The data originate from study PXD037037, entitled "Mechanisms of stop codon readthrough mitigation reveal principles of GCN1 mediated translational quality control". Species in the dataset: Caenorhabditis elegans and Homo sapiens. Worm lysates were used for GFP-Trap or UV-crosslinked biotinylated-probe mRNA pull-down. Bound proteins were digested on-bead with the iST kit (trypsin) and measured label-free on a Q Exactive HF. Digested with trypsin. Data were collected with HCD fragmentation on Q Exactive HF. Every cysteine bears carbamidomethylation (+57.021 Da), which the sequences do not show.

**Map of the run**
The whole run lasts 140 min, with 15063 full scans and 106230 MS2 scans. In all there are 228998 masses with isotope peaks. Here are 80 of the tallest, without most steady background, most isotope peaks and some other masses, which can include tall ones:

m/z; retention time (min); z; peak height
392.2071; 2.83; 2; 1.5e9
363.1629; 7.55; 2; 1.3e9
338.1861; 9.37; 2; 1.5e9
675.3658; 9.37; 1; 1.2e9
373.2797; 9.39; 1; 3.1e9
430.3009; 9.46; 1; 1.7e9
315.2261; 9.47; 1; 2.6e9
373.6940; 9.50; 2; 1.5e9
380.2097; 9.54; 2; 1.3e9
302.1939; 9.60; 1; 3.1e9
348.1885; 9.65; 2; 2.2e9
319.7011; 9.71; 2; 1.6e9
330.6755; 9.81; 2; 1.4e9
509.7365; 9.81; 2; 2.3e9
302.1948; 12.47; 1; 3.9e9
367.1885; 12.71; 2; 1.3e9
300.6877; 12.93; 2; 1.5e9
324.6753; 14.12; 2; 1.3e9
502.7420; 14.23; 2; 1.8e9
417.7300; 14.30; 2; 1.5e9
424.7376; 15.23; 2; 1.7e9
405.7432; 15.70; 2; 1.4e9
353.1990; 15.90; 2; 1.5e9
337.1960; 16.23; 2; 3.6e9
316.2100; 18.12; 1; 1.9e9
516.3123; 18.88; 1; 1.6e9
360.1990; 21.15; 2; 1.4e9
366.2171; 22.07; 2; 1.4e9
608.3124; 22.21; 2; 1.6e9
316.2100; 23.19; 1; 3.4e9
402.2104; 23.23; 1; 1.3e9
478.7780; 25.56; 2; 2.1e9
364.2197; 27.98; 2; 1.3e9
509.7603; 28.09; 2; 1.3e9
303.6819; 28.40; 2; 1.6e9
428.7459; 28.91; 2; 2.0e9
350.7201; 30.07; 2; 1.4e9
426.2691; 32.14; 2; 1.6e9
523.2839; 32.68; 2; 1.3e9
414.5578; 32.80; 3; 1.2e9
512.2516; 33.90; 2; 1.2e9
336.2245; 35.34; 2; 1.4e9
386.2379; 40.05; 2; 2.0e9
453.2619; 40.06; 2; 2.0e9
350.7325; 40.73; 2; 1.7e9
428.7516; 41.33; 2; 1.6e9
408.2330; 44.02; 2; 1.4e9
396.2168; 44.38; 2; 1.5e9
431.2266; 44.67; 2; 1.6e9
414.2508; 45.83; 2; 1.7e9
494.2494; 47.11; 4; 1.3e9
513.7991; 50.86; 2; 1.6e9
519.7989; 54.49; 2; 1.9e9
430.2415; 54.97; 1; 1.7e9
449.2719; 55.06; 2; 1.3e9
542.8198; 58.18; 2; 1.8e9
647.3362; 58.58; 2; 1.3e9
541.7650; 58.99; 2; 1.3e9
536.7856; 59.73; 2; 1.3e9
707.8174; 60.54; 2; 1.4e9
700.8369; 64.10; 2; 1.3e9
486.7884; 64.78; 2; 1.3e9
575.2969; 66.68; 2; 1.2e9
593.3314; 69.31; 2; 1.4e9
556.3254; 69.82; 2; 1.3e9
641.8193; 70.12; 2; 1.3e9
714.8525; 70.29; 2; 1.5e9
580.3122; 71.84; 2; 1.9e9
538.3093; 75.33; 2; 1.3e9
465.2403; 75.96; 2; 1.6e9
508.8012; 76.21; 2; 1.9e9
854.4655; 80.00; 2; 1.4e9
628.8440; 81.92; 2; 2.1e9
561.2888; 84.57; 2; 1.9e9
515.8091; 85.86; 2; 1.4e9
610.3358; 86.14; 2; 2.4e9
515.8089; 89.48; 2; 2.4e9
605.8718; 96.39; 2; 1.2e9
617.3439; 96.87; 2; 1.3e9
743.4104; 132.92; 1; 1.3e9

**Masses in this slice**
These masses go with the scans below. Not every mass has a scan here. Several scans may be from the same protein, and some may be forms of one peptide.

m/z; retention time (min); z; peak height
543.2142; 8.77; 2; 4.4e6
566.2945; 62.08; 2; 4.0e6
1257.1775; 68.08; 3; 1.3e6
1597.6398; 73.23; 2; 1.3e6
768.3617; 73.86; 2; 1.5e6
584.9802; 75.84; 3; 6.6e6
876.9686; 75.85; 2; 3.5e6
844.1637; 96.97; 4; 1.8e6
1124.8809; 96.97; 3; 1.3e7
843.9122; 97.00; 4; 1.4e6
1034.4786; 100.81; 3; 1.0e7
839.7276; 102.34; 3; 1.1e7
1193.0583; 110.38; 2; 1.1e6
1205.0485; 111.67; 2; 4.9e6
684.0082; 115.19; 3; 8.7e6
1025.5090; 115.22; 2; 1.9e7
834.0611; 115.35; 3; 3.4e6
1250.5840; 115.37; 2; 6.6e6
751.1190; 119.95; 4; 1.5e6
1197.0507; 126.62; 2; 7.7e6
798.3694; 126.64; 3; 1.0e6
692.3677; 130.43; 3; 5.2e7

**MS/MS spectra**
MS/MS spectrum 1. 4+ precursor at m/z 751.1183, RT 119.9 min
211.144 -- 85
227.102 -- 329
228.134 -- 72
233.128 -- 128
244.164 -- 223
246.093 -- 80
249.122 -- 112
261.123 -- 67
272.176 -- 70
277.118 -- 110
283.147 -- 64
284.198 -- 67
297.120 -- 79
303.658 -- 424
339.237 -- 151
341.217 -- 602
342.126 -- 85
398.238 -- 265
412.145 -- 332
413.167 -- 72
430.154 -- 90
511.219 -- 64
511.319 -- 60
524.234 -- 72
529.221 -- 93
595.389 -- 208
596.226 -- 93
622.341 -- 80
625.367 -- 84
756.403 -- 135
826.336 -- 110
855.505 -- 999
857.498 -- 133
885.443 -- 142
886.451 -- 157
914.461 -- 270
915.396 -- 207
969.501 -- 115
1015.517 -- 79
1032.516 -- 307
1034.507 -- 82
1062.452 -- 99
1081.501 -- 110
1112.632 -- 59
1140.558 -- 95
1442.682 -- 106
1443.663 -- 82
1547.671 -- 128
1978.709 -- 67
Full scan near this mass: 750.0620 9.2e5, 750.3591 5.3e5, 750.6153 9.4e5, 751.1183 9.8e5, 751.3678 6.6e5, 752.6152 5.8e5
Hits:
1. EGQDVPLKPDAEYPEWLFEMNLGPPK via the M+2 peak: probable
What each peak is: 244.164 = y(2) | 341.217 = y(3) | 398.238 = y(4) | 511.319 = y(5) | 625.367 = y(6) | 756.403 = y(7) | 885.443 = y(8) | 1032.516 = y(9) | 430.154 = b(4) | 529.221 = b(5) | 1442.682 = b(13) | 297.120 = b(3)-H2O | 412.145 = b(4)-H2O | 511.219 = b(5)-H2O | 339.237 = internal PLK | 413.167 = internal PDAE | 886.451 = y(8) M+1

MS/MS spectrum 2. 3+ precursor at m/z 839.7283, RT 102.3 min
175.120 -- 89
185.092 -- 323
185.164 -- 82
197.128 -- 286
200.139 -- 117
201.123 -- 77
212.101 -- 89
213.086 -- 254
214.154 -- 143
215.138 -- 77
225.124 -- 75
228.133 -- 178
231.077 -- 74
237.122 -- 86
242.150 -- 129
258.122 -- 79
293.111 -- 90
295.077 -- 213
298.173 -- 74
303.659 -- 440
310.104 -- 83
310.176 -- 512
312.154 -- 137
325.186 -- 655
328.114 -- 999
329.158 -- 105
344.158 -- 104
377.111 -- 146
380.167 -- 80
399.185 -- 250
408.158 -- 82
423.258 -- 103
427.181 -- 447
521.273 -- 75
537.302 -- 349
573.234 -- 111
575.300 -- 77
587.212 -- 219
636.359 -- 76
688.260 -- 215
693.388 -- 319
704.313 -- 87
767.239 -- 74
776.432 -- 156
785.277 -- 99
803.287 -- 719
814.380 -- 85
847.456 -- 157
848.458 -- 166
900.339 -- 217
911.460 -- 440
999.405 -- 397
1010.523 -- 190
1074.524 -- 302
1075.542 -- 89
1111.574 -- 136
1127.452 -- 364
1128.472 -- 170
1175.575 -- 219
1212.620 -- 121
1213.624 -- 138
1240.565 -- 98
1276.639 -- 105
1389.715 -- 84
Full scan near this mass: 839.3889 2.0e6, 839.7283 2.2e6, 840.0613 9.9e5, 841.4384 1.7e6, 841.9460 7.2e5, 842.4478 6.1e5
Hits:
1. DPDVCTDPVQLTTYAM[+15.9949]GVNIYK via the M+1 peak: secure
What each peak is: 310.176 = y(2) | 423.258 = y(3) | 537.302 = y(4) | 693.388 = y(6) | 911.460 = y(8) | 1074.524 = y(9) | 1175.575 = y(10) | 1389.715 = y(12) | 213.086 = b(2) | 328.114 = b(3) | 427.181 = b(4) | 587.212 = b(5) | 688.260 = b(6) | 803.287 = b(7) | 900.339 = b(8) | 999.405 = b(9) | 1127.452 = b(10) | 776.432 = y(7)-CH4SO | 1010.523 = y(9)-CH4SO | 1111.574 = y(10)-CH4SO | 1212.620 = y(11)-CH4SO | 310.104 = b(3)-H2O | 785.277 = b(7)-H2O | 185.092 = a(2) | 399.185 = a(4) | 197.128 = internal PV | 200.139 = internal VQ-CO | 214.154 = internal QL-CO | 215.138 = internal LT | 228.133 = internal VQ | 242.150 = internal QL | 312.154 = internal PDV | 325.186 = internal PVQ | 377.111 = internal CTD | 573.234 = internal PDVCT | 1213.624 = y(11)-CH4SO M+1

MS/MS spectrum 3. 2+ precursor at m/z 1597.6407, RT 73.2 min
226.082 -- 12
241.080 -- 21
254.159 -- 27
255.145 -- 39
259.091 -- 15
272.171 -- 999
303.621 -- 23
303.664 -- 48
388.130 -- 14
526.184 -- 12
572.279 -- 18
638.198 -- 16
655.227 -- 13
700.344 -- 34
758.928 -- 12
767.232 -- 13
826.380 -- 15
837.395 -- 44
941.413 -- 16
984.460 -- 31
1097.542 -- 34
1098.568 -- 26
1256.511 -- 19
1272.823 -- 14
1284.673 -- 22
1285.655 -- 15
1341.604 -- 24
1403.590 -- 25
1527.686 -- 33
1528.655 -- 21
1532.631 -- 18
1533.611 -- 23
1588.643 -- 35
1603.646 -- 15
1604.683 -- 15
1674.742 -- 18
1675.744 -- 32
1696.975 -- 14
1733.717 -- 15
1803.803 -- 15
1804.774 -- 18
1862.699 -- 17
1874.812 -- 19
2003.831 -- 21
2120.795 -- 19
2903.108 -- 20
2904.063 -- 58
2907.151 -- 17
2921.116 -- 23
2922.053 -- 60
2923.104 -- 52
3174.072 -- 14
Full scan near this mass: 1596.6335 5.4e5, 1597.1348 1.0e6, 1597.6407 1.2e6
Hits:
1. ENENGEEEEEEAEFGEEDLFHQQGDPR via the M+2 peak: probable
What each peak is: 272.171 = y(2) | 572.279 = y(5) | 700.344 = y(6) | 837.395 = y(7) | 984.460 = y(8) | 1097.542 = y(9) | 1341.604 = y(11) | 1527.686 = y(13) | 1674.742 = y(14) | 1803.803 = y(15) | 1874.812 = y(16) | 2921.116 = b(25) | 254.159 = y(2)-H2O | 255.145 = y(2)-NH3 | 226.082 = b(2)-H2O | 526.184 = b(5)-H2O | 655.227 = b(6)-H2O | 2903.108 = b(25)-H2O | 2904.063 = b(25)-NH3 | 241.080 = internal EE-H2O | 259.091 = internal EE | 1675.744 = y(14) M+1

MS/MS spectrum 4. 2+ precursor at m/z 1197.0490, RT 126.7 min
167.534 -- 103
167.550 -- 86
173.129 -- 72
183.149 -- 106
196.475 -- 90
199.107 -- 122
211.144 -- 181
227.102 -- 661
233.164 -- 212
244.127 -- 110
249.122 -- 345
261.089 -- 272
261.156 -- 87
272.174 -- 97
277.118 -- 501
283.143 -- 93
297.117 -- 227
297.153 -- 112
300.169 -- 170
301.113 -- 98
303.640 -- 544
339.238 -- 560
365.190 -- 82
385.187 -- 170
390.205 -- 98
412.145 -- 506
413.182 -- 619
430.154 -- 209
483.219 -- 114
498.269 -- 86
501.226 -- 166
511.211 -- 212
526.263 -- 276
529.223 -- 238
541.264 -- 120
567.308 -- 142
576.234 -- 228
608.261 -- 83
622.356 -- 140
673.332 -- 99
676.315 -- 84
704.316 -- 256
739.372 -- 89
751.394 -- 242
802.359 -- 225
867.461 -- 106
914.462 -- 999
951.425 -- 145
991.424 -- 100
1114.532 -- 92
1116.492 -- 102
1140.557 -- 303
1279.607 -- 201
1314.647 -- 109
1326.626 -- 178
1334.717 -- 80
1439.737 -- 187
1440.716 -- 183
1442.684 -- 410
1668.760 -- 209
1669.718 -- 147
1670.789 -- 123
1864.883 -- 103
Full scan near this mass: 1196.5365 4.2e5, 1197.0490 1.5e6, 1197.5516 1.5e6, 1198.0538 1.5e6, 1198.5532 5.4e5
Hits:
1. EGQDVPLKPDAEYPEWLFEM: probable
What each peak is: 951.425 = y(7) | 1864.883 = y(15) | 430.154 = b(4) | 529.223 = b(5) | 739.372 = b(7) | 867.461 = b(8) | 1279.607 = b(12) | 1442.684 = b(13) | 1668.760 = b(15) | 261.089 = y(2)-H2O | 297.117 = b(3)-H2O | 412.145 = b(4)-H2O | 511.211 = b(5)-H2O | 608.261 = b(6)-H2O | 501.226 = a(5) | 301.113 = internal GQD | 339.238 = internal PLK | 413.182 = internal PEW | 526.263 = internal PEWL | 622.356 = internal PLKPDA | 673.332 = internal PEWLF

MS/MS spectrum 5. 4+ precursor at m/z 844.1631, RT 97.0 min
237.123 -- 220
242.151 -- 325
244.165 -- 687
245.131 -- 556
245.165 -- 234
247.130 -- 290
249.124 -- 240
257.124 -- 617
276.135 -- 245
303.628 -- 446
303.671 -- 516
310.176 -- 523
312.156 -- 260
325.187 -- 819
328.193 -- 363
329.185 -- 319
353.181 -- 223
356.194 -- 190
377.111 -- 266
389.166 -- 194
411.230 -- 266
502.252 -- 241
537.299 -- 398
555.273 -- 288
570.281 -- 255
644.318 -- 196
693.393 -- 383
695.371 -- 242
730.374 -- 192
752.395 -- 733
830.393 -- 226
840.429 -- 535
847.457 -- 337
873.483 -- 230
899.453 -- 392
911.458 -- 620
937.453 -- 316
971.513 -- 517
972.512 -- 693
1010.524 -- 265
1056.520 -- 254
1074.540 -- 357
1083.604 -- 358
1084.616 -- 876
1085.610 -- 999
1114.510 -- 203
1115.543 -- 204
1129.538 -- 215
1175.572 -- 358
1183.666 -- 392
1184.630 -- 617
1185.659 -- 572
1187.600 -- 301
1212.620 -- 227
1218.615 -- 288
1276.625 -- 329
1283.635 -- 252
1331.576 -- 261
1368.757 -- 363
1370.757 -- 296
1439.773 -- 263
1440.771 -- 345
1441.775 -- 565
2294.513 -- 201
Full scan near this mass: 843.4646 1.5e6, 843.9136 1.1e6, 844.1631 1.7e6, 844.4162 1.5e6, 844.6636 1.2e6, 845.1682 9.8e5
Hits:
1. GAVTSEALKDPDVCTDPVQLTTYAM[+15.9949]GVNIYK via the M+1 peak: probable
What each peak is: 310.176 = y(2) | 537.299 = y(4) | 693.393 = y(6) | 840.429 = y(7) | 911.458 = y(8) | 1074.540 = y(9) | 1175.572 = y(10) | 1276.625 = y(11) | 695.371 = y(12)++ | 329.185 = b(4) | 972.512 = b(10) | 1283.635 = b(13) | 830.393 = b(16)++ | 1212.620 = y(11)-CH4SO | 312.156 = internal PDV | 325.187 = internal PVQ | 377.111 = internal CTD | 389.166 = internal TSEA

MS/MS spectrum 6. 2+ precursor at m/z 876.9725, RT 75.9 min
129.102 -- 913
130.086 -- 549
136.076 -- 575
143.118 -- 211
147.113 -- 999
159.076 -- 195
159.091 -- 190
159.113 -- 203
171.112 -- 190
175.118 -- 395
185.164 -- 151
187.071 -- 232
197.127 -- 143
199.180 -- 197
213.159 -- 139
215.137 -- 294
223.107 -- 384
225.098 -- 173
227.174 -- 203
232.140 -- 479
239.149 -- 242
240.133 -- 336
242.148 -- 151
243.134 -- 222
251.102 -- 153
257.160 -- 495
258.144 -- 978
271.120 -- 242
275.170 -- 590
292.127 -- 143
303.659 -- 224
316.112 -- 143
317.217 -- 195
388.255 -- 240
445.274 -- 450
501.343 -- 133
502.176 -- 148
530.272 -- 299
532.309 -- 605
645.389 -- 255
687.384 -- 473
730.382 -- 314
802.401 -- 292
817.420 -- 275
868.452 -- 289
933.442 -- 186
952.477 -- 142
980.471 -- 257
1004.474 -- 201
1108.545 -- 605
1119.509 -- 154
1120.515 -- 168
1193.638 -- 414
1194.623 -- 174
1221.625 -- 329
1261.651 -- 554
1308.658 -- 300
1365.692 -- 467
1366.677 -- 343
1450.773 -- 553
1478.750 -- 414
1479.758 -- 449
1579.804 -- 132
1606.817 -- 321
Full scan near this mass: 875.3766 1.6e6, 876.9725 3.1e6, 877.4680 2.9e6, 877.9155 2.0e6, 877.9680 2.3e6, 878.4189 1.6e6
Hits:
1. MRLESLSYQLSGLQK: probable
What each peak is: 147.113 = y(1) | 275.170 = y(2) | 388.255 = y(3) | 445.274 = y(4) | 532.309 = y(5) | 645.389 = y(6) | 530.272 = b(4) | 730.382 = b(6) | 817.420 = b(7) | 980.471 = b(8) | 1108.545 = b(9) | 1221.625 = b(10) | 1308.658 = b(11) | 1365.692 = b(12) | 1478.750 = b(13) | 1606.817 = b(14) | 129.102 = y(1)-H2O | 130.086 = y(1)-NH3 | 257.160 = y(2)-H2O | 258.144 = y(2)-NH3 | 271.120 = b(2)-NH3 | 1193.638 = a(10) | 1450.773 = a(13) | 868.452 = precursor-NH3++ | 143.118 = internal GL-CO | 171.112 = internal GL | 215.137 = internal LE-CO | 223.107 = internal SY-CO | 242.148 = internal QL | 243.134 = internal LE | 251.102 = internal SY | 292.127 = internal YQ | 136.076 = Y immonium | 1479.758 = b(13) M+1

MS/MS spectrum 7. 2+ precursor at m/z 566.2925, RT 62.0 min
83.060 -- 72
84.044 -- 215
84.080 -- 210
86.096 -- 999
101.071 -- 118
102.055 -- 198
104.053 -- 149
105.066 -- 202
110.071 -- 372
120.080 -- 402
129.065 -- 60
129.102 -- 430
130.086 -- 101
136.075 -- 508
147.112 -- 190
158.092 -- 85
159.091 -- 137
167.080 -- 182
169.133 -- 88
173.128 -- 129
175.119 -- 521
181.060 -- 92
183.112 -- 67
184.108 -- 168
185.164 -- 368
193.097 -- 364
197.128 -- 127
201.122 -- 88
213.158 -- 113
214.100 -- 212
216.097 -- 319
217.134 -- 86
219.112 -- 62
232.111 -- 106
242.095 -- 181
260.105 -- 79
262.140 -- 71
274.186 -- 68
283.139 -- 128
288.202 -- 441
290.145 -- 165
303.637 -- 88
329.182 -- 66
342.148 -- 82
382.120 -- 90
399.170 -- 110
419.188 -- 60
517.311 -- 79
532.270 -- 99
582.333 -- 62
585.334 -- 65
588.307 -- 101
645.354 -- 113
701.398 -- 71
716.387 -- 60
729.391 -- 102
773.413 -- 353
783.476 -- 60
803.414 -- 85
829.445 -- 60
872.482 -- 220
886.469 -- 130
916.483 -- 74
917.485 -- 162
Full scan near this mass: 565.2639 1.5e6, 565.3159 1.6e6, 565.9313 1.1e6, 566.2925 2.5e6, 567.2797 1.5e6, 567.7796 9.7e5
Hits:
1. QMVGALLEDR: secure
What each peak is: 175.119 = y(1) | 290.145 = y(2) | 419.188 = y(3) | 532.270 = y(4) | 645.354 = y(5) | 716.387 = y(6) | 773.413 = y(7) | 872.482 = y(8) | 260.105 = b(2) | 158.092 = y(1)-NH3 | 242.095 = b(2)-H2O | 342.148 = b(3)-NH3 | 399.170 = b(4)-NH3 | 101.071 = a(1) | 232.111 = a(2) | 84.044 = E-H2O immonium | 86.096 = L/I immonium | 102.055 = E immonium | 104.053 = M immonium

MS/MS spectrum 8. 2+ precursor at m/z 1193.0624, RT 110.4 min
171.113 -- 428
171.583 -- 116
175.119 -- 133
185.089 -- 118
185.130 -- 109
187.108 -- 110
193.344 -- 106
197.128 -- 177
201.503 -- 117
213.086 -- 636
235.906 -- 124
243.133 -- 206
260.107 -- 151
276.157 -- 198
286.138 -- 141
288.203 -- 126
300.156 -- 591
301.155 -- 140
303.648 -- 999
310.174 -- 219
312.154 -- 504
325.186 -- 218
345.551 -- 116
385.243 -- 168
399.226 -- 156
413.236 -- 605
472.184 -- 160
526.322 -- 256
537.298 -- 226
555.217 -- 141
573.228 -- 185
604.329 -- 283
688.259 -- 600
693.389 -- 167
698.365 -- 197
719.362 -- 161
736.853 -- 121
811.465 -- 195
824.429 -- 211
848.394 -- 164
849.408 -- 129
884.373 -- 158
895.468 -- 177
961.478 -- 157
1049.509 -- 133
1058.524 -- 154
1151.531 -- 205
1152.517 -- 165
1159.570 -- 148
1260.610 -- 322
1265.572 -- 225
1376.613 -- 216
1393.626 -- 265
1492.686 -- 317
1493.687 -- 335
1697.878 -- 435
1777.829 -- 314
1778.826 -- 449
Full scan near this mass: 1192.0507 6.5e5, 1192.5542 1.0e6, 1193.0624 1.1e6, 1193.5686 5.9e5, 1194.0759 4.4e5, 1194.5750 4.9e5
Hits:
1. PDVCTDPVQLTTYAMGVNIYK: probable
What each peak is: 310.174 = y(2) | 537.298 = y(4) | 693.389 = y(6) | 824.429 = y(7) | 895.468 = y(8) | 1058.524 = y(9) | 1159.570 = y(10) | 1260.610 = y(11) | 1697.878 = y(15) | 213.086 = b(2) | 312.154 = b(3) | 472.184 = b(4) | 573.228 = b(5) | 688.259 = b(6) | 884.373 = b(8) | 555.217 = b(5)-H2O | 185.089 = a(2) | 260.107 = internal AMG | 325.186 = internal PVQ

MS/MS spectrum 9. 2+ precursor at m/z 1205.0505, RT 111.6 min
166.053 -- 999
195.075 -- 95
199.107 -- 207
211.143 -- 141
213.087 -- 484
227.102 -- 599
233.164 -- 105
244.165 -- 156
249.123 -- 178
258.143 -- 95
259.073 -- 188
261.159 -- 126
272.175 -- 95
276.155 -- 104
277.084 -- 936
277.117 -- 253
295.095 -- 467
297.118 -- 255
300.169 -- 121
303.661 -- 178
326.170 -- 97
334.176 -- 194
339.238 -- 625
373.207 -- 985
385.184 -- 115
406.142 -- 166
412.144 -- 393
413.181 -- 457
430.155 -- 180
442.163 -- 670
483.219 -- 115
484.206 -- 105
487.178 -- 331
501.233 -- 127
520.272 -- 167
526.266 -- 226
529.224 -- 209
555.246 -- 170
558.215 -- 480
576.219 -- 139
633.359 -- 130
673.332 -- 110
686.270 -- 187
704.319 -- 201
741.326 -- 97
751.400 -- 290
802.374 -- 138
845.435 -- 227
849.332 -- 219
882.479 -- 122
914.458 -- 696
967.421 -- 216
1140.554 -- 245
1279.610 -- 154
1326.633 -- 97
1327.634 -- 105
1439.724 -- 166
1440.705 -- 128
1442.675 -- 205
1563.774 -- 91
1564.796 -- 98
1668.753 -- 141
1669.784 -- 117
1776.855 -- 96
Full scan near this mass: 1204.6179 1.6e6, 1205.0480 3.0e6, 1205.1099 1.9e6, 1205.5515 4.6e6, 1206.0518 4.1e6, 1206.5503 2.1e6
Compared with scan 4, the neutral mass is about 16.00 Da heavier. Shared peaks include that scan's b(4), b(5), b(12) and b(13). Shifted by that mass: that scan's y(7) to 967.421.
Hits:
1. EGQDVPLKPDAEYPEWLFEM[+15.9949]: probable
What each peak is: 166.053 = y(1) | 295.095 = y(2) | 442.163 = y(3) | 555.246 = y(4) | 741.326 = y(5) | 967.421 = y(7) | 430.155 = b(4) | 529.224 = b(5) | 1279.610 = b(12) | 1442.675 = b(13) | 277.084 = y(2)-H2O | 297.118 = b(3)-H2O | 412.144 = b(4)-H2O | 339.238 = internal PLK | 413.181 = internal PEW | 526.266 = internal PEWL | 673.332 = internal PEWLF | 802.374 = internal PEWLFE

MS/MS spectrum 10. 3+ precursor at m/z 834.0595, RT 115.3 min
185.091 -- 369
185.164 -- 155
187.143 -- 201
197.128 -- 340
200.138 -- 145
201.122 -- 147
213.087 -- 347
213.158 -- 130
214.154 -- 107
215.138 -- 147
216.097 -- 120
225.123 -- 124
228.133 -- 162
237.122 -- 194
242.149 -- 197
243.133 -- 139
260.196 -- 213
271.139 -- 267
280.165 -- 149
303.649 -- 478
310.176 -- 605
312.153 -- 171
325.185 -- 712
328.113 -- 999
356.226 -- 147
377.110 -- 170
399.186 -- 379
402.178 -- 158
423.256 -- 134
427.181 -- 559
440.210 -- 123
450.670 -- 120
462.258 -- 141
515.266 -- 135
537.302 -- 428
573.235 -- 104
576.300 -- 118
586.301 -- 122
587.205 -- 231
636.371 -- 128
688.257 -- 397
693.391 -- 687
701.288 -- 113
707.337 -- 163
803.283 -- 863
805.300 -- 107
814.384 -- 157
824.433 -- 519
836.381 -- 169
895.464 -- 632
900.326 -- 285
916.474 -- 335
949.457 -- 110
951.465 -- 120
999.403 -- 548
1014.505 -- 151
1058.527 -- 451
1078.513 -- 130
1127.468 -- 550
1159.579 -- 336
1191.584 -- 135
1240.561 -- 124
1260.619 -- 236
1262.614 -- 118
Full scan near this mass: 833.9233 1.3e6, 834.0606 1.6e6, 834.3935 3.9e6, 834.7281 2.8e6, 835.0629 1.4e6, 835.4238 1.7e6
Relative to scan 8, the neutral mass is about 115.05 Da heavier. Shared peaks include that scan's y(2), y(4), y(6), y(7), y(8), y(9), y(10) and y(11). Shifted by that mass: scan 8's b(8) to 999.403 (b(9) here).
Hits:
1. DPDVCTDPVQLTTYAMGVNIYK: secure
What each peak is: 310.176 = y(2) | 423.256 = y(3) | 537.302 = y(4) | 636.371 = y(5) | 693.391 = y(6) | 824.433 = y(7) | 895.464 = y(8) | 1058.527 = y(9) | 1159.579 = y(10) | 1260.619 = y(11) | 213.087 = b(2) | 328.113 = b(3) | 427.181 = b(4) | 587.205 = b(5) | 688.257 = b(6) | 803.283 = b(7) | 900.326 = b(8) | 999.403 = b(9) | 1127.468 = b(10) | 1240.561 = b(11) | 1078.513 = y(19)-NH3++ | 185.091 = a(2) | 399.186 = a(4) | 187.143 = internal LT-CO | 197.128 = internal PV | 200.138 = internal VQ-CO | 214.154 = internal QL-CO | 215.138 = internal LT | 228.133 = internal VQ | 242.149 = internal QL | 271.139 = internal GVN | 312.153 = internal PDV | 325.185 = internal PVQ | 377.110 = internal CTD | 402.178 = internal MGVN | 440.210 = internal DPVQ | 573.235 = internal PDVCT
Looks chimeric with: IVKPNGEKPDEFESGISQALLELEMNSDLK (4+), giving 213.158 = b(2) | 260.196 = y(2) | 576.300 = y(5) | 707.337 = y(6) | 836.381 = y(7) | 949.457 = y(8) | 1191.584 = y(10)

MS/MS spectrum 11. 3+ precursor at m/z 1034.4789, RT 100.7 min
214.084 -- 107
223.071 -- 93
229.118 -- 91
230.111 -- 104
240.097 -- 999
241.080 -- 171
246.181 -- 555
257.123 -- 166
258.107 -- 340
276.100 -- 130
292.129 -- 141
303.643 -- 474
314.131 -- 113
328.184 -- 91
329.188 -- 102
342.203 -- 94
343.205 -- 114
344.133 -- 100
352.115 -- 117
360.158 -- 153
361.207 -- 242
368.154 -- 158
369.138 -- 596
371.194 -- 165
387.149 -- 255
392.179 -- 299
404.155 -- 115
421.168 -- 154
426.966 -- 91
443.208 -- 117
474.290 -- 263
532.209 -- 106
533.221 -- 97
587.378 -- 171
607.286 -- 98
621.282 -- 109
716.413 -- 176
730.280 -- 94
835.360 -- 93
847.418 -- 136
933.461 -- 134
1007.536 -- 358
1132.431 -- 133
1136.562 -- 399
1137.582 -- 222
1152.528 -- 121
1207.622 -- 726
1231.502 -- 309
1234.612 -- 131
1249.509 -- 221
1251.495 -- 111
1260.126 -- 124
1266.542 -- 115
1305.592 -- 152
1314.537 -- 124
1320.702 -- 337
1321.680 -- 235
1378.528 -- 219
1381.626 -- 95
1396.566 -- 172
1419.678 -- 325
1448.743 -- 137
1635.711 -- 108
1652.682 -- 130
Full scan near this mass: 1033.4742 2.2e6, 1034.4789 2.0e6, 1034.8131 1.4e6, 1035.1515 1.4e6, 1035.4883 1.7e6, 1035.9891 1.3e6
Hits:
1. EQEMTEMRDVM[+15.9949]QQQLAEYQELLDVK via the M+1 peak: secure
What each peak is: 246.181 = y(2) | 361.207 = y(3) | 474.290 = y(4) | 587.378 = y(5) | 716.413 = y(6) | 1007.536 = y(8) | 1136.562 = y(9) | 1207.622 = y(10) | 1320.702 = y(11) | 1448.743 = y(12) | 258.107 = b(2) | 387.149 = b(3) | 1249.509 = b(10) | 1396.566 = b(11) | 1652.682 = b(13) | 240.097 = b(2)-H2O | 241.080 = b(2)-NH3 | 369.138 = b(3)-H2O | 730.280 = b(6)-H2O | 1132.431 = b(9)-H2O | 1231.502 = b(10)-H2O | 1378.528 = b(11)-H2O | 230.111 = a(2) | 229.118 = internal LD | 257.123 = internal QQ | 276.100 = internal M[+15.9949]Q | 292.129 = internal YQ | 328.184 = internal LDV | 342.203 = internal LLD | 371.194 = internal QEL | 421.168 = internal EYQ

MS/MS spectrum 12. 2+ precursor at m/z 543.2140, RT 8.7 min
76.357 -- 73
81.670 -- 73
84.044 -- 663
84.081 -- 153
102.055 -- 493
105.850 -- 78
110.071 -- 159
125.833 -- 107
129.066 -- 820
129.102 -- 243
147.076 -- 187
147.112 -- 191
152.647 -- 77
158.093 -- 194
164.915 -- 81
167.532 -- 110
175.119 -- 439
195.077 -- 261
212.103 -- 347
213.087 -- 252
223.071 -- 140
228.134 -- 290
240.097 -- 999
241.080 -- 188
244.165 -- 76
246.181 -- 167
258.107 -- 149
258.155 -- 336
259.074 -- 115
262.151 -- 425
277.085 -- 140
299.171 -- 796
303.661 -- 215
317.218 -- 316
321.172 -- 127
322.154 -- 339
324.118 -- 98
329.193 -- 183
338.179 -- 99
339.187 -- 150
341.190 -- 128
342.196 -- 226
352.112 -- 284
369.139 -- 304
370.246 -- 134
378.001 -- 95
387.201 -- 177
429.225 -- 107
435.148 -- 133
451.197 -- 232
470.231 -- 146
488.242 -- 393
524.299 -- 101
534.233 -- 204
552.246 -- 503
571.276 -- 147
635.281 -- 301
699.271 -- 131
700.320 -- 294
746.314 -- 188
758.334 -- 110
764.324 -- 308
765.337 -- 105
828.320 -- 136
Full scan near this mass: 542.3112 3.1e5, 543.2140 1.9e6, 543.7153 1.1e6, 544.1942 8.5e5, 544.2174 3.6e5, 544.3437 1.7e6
Hits:
1. EQEM[+15.9949]TEM[+15.9949]R: secure
What each peak is: 175.119 = y(1) | 322.154 = y(2) | 451.197 = y(3) | 552.246 = y(4) | 699.271 = y(5) | 828.320 = y(6) | 258.107 = b(2) | 158.093 = y(1)-NH3 | 258.155 = y(2)-CH4SO | 387.201 = y(3)-CH4SO | 534.233 = y(4)-H2O | 635.281 = y(5)-CH4SO | 764.324 = y(6)-CH4SO | 240.097 = b(2)-H2O | 241.080 = b(2)-NH3 | 369.139 = b(3)-H2O | 102.055 = a(1) | 84.044 = E-H2O immonium

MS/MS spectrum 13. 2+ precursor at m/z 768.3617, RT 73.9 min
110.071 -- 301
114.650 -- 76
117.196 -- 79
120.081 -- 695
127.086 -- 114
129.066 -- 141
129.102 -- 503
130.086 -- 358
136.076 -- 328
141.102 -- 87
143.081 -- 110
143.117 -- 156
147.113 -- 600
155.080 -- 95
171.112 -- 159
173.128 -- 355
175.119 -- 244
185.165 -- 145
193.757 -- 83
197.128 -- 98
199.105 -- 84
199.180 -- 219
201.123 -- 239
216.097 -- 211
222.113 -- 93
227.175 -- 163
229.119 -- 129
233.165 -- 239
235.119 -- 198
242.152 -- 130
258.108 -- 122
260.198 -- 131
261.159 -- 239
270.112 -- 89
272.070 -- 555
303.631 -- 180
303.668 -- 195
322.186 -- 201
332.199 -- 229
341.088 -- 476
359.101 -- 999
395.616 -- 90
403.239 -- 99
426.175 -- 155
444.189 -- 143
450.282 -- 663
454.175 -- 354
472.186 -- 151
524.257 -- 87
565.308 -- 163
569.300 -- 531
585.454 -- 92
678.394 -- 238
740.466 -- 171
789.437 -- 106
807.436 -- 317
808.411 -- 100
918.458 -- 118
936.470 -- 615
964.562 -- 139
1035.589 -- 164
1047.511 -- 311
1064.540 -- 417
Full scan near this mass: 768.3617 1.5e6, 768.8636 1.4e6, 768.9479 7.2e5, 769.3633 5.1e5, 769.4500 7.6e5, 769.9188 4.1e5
Hits:
1. CQ[-17.0265]SLQEELDFRK: favoured
What each peak is: 147.113 = y(1) | 450.282 = y(3) | 565.308 = y(4) | 678.394 = y(5) | 807.436 = y(6) | 936.470 = y(7) | 1064.540 = y(8) | 272.070 = b(2) | 359.101 = b(3) | 472.186 = b(4) | 129.102 = y(1)-H2O | 130.086 = y(1)-NH3 | 1047.511 = y(8)-NH3 | 524.257 = y(8)-NH3++ | 341.088 = b(3)-H2O | 454.175 = b(4)-H2O | 444.189 = a(4) | 173.128 = internal SL-CO | 201.123 = internal SL | 229.119 = internal LD | 242.152 = internal LQ | 258.108 = internal QE | 120.081 = F immonium

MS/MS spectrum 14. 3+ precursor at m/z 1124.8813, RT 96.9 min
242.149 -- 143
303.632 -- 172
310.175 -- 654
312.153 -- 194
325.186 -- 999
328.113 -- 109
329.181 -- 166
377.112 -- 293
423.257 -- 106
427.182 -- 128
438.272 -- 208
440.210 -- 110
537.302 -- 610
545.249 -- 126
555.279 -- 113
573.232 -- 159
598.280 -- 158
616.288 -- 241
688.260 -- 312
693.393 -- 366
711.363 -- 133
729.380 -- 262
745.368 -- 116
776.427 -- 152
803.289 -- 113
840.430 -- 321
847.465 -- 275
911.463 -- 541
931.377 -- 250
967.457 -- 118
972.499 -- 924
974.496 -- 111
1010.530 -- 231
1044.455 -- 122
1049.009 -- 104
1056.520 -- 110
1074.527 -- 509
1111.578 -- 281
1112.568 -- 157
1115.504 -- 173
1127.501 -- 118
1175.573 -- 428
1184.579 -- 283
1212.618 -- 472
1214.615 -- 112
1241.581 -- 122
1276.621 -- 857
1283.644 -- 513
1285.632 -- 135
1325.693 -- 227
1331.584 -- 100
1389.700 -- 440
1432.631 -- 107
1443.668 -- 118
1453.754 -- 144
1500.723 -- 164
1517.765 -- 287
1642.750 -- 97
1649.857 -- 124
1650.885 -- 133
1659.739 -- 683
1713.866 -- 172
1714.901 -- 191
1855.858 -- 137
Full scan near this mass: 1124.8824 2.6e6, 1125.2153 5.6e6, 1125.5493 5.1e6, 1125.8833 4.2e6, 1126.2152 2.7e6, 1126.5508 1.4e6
Compared with scan 10, the neutral mass is about 872.47 Da heavier. The peaks in common include scan 10's y(2), y(3), y(4) and y(6).
Hits:
1. GAVTSEALKDPDVCTDPVQLTTYAM[+15.9949]GVNIYK: secure
What each peak is: 310.175 = y(2) | 423.257 = y(3) | 537.302 = y(4) | 693.393 = y(6) | 840.430 = y(7) | 911.463 = y(8) | 1074.527 = y(9) | 1175.573 = y(10) | 1276.621 = y(11) | 1389.700 = y(12) | 1517.765 = y(13) | 1713.866 = y(15) | 329.181 = b(4) | 545.249 = b(6) | 616.288 = b(7) | 729.380 = b(8) | 972.499 = b(10) | 1184.579 = b(12) | 1283.644 = b(13) | 1443.668 = b(14) | 1659.739 = b(16) | 1855.858 = b(18) | 1049.009 = b(20)++ | 776.427 = y(7)-CH4SO | 847.465 = y(8)-CH4SO | 1010.530 = y(9)-CH4SO | 1111.578 = y(10)-CH4SO | 1212.618 = y(11)-CH4SO | 1500.723 = y(13)-NH3 | 598.280 = b(7)-H2O | 711.363 = b(8)-H2O | 242.149 = internal QL | 312.153 = internal PDV | 325.186 = internal PVQ | 328.113 = internal DPD | 377.112 = internal CTD | 427.182 = internal DPDV | 438.272 = internal PVQL | 440.210 = internal DPVQ | 573.232 = internal PDVCT | 688.260 = internal PDVCTD

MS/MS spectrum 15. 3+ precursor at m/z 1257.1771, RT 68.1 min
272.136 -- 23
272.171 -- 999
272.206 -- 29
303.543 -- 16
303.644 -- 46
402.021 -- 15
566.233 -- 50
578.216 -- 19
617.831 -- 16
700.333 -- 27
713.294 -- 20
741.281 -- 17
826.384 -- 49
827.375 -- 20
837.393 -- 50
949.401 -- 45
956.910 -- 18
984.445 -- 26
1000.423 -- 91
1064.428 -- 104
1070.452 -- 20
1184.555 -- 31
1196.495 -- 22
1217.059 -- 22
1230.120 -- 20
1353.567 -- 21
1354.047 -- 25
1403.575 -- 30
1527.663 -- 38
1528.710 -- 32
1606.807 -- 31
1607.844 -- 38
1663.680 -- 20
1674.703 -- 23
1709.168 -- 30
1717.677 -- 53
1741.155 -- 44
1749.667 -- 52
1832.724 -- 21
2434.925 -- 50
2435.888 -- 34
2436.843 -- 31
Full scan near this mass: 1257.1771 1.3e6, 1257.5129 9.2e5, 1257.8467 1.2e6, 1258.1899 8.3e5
Hits:
1. SSVM[+15.9949]RENEN[+0.9840]GEEEEEEAEFGEEDLFHQQGDPR: uncertain
What each peak is: 272.171 = y(2) | 700.333 = y(6) | 837.393 = y(7) | 1527.663 = y(13) | 1353.567 = y(23)++ | 949.401 = b(8) | 1064.428 = b(9) | 1749.667 = b(30)++ | 1832.724 = y(31)-H2O++ | 1000.423 = b(9)-CH4SO | 1741.155 = b(30)-NH3++

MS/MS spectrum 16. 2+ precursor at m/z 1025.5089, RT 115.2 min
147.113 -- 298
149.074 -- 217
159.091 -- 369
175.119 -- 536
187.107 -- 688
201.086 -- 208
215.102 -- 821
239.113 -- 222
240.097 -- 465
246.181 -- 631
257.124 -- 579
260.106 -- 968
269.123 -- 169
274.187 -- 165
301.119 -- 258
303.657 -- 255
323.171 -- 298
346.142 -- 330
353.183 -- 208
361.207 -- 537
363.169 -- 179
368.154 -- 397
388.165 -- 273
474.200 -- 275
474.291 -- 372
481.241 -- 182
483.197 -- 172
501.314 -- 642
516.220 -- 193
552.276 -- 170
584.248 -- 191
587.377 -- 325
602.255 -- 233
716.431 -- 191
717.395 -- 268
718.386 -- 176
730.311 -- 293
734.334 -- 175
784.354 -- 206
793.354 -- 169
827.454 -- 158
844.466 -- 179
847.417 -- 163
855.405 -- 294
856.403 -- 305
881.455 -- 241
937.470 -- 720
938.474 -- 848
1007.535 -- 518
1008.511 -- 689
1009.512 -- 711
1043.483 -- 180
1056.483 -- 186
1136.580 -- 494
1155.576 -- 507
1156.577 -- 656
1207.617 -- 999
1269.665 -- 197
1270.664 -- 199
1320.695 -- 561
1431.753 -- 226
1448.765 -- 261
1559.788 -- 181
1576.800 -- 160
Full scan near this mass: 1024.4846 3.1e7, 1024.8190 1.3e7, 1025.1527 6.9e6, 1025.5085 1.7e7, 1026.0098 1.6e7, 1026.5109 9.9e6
Hits:
1. DVMQQQLAEYQELLDVK: secure
What each peak is: 147.113 = y(1) | 246.181 = y(2) | 361.207 = y(3) | 474.291 = y(4) | 587.377 = y(5) | 844.466 = y(7) | 1007.535 = y(8) | 1136.580 = y(9) | 1207.617 = y(10) | 1320.695 = y(11) | 1448.765 = y(12) | 1576.800 = y(13) | 215.102 = b(2) | 346.142 = b(3) | 474.200 = b(4) | 602.255 = b(5) | 730.311 = b(6) | 1043.483 = b(9) | 827.454 = y(7)-NH3 | 1559.788 = y(13)-NH3 | 584.248 = b(5)-H2O | 187.107 = a(2) | 388.165 = internal MQQ | 516.220 = internal MQQQ

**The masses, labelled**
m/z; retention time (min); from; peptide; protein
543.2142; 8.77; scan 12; EQEM[+15.9949]TEM[+15.9949]R; LMNB2
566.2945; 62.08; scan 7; QMVGALLEDR; EMC9
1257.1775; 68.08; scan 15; SSVM[+15.9949]RENEN[+0.9840]GEEEEEEAEFGEEDLFHQQGDPR (uncertain); LMNB2, if the peptide is right
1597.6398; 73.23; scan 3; ENENGEEEEEEAEFGEEDLFHQQGDPR via the M+2 peak; LMNB2
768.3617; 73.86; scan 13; CQ[-17.0265]SLQEELDFRK (uncertain); LMNB2, if the peptide is right
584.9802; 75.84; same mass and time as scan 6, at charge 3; MRLESLSYQLSGLQK; LMNB2
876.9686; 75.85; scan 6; MRLESLSYQLSGLQK; LMNB2
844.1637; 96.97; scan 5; GAVTSEALKDPDVCTDPVQLTTYAM[+15.9949]GVNIYK via the M+1 peak; MRPL54
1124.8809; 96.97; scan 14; GAVTSEALKDPDVCTDPVQLTTYAM[+15.9949]GVNIYK; MRPL54
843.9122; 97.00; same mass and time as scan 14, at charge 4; GAVTSEALKDPDVCTDPVQLTTYAM[+15.9949]GVNIYK; MRPL54
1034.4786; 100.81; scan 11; EQEMTEMRDVM[+15.9949]QQQLAEYQELLDVK via the M+1 peak; LMNB2
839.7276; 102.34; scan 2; DPDVCTDPVQLTTYAM[+15.9949]GVNIYK via the M+1 peak; MRPL54
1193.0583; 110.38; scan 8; PDVCTDPVQLTTYAMGVNIYK; MRPL54
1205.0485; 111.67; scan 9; EGQDVPLKPDAEYPEWLFEM[+15.9949]; MRPL54
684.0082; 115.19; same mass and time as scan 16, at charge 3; DVMQQQLAEYQELLDVK; LMNB2
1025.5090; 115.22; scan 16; DVMQQQLAEYQELLDVK; LMNB2
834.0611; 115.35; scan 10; DPDVCTDPVQLTTYAMGVNIYK; MRPL54
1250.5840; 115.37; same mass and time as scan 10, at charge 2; DPDVCTDPVQLTTYAMGVNIYK; MRPL54
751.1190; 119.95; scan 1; EGQDVPLKPDAEYPEWLFEMNLGPPK via the M+2 peak; MRPL54
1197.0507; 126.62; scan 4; EGQDVPLKPDAEYPEWLFEM; MRPL54
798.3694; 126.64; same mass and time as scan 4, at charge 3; EGQDVPLKPDAEYPEWLFEM; MRPL54
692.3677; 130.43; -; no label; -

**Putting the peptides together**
- Scans 1, 2, 4, 5, 8, 9, 10 and 14: 5 peptides of Large ribosomal subunit protein mL54 (MRPL54, Q6P161, Homo sapiens). These scans cover residues 49-105 of its 138 residues.
- Scans 3, 6, 11, 12 and 16: 5 peptides of Lamin-B2 (LMNB2, Q03252, Homo sapiens). These scans cover residues 312-326, 357-381 and 585-611 of its 620 residues. Scans 13 and 15 may belong here too.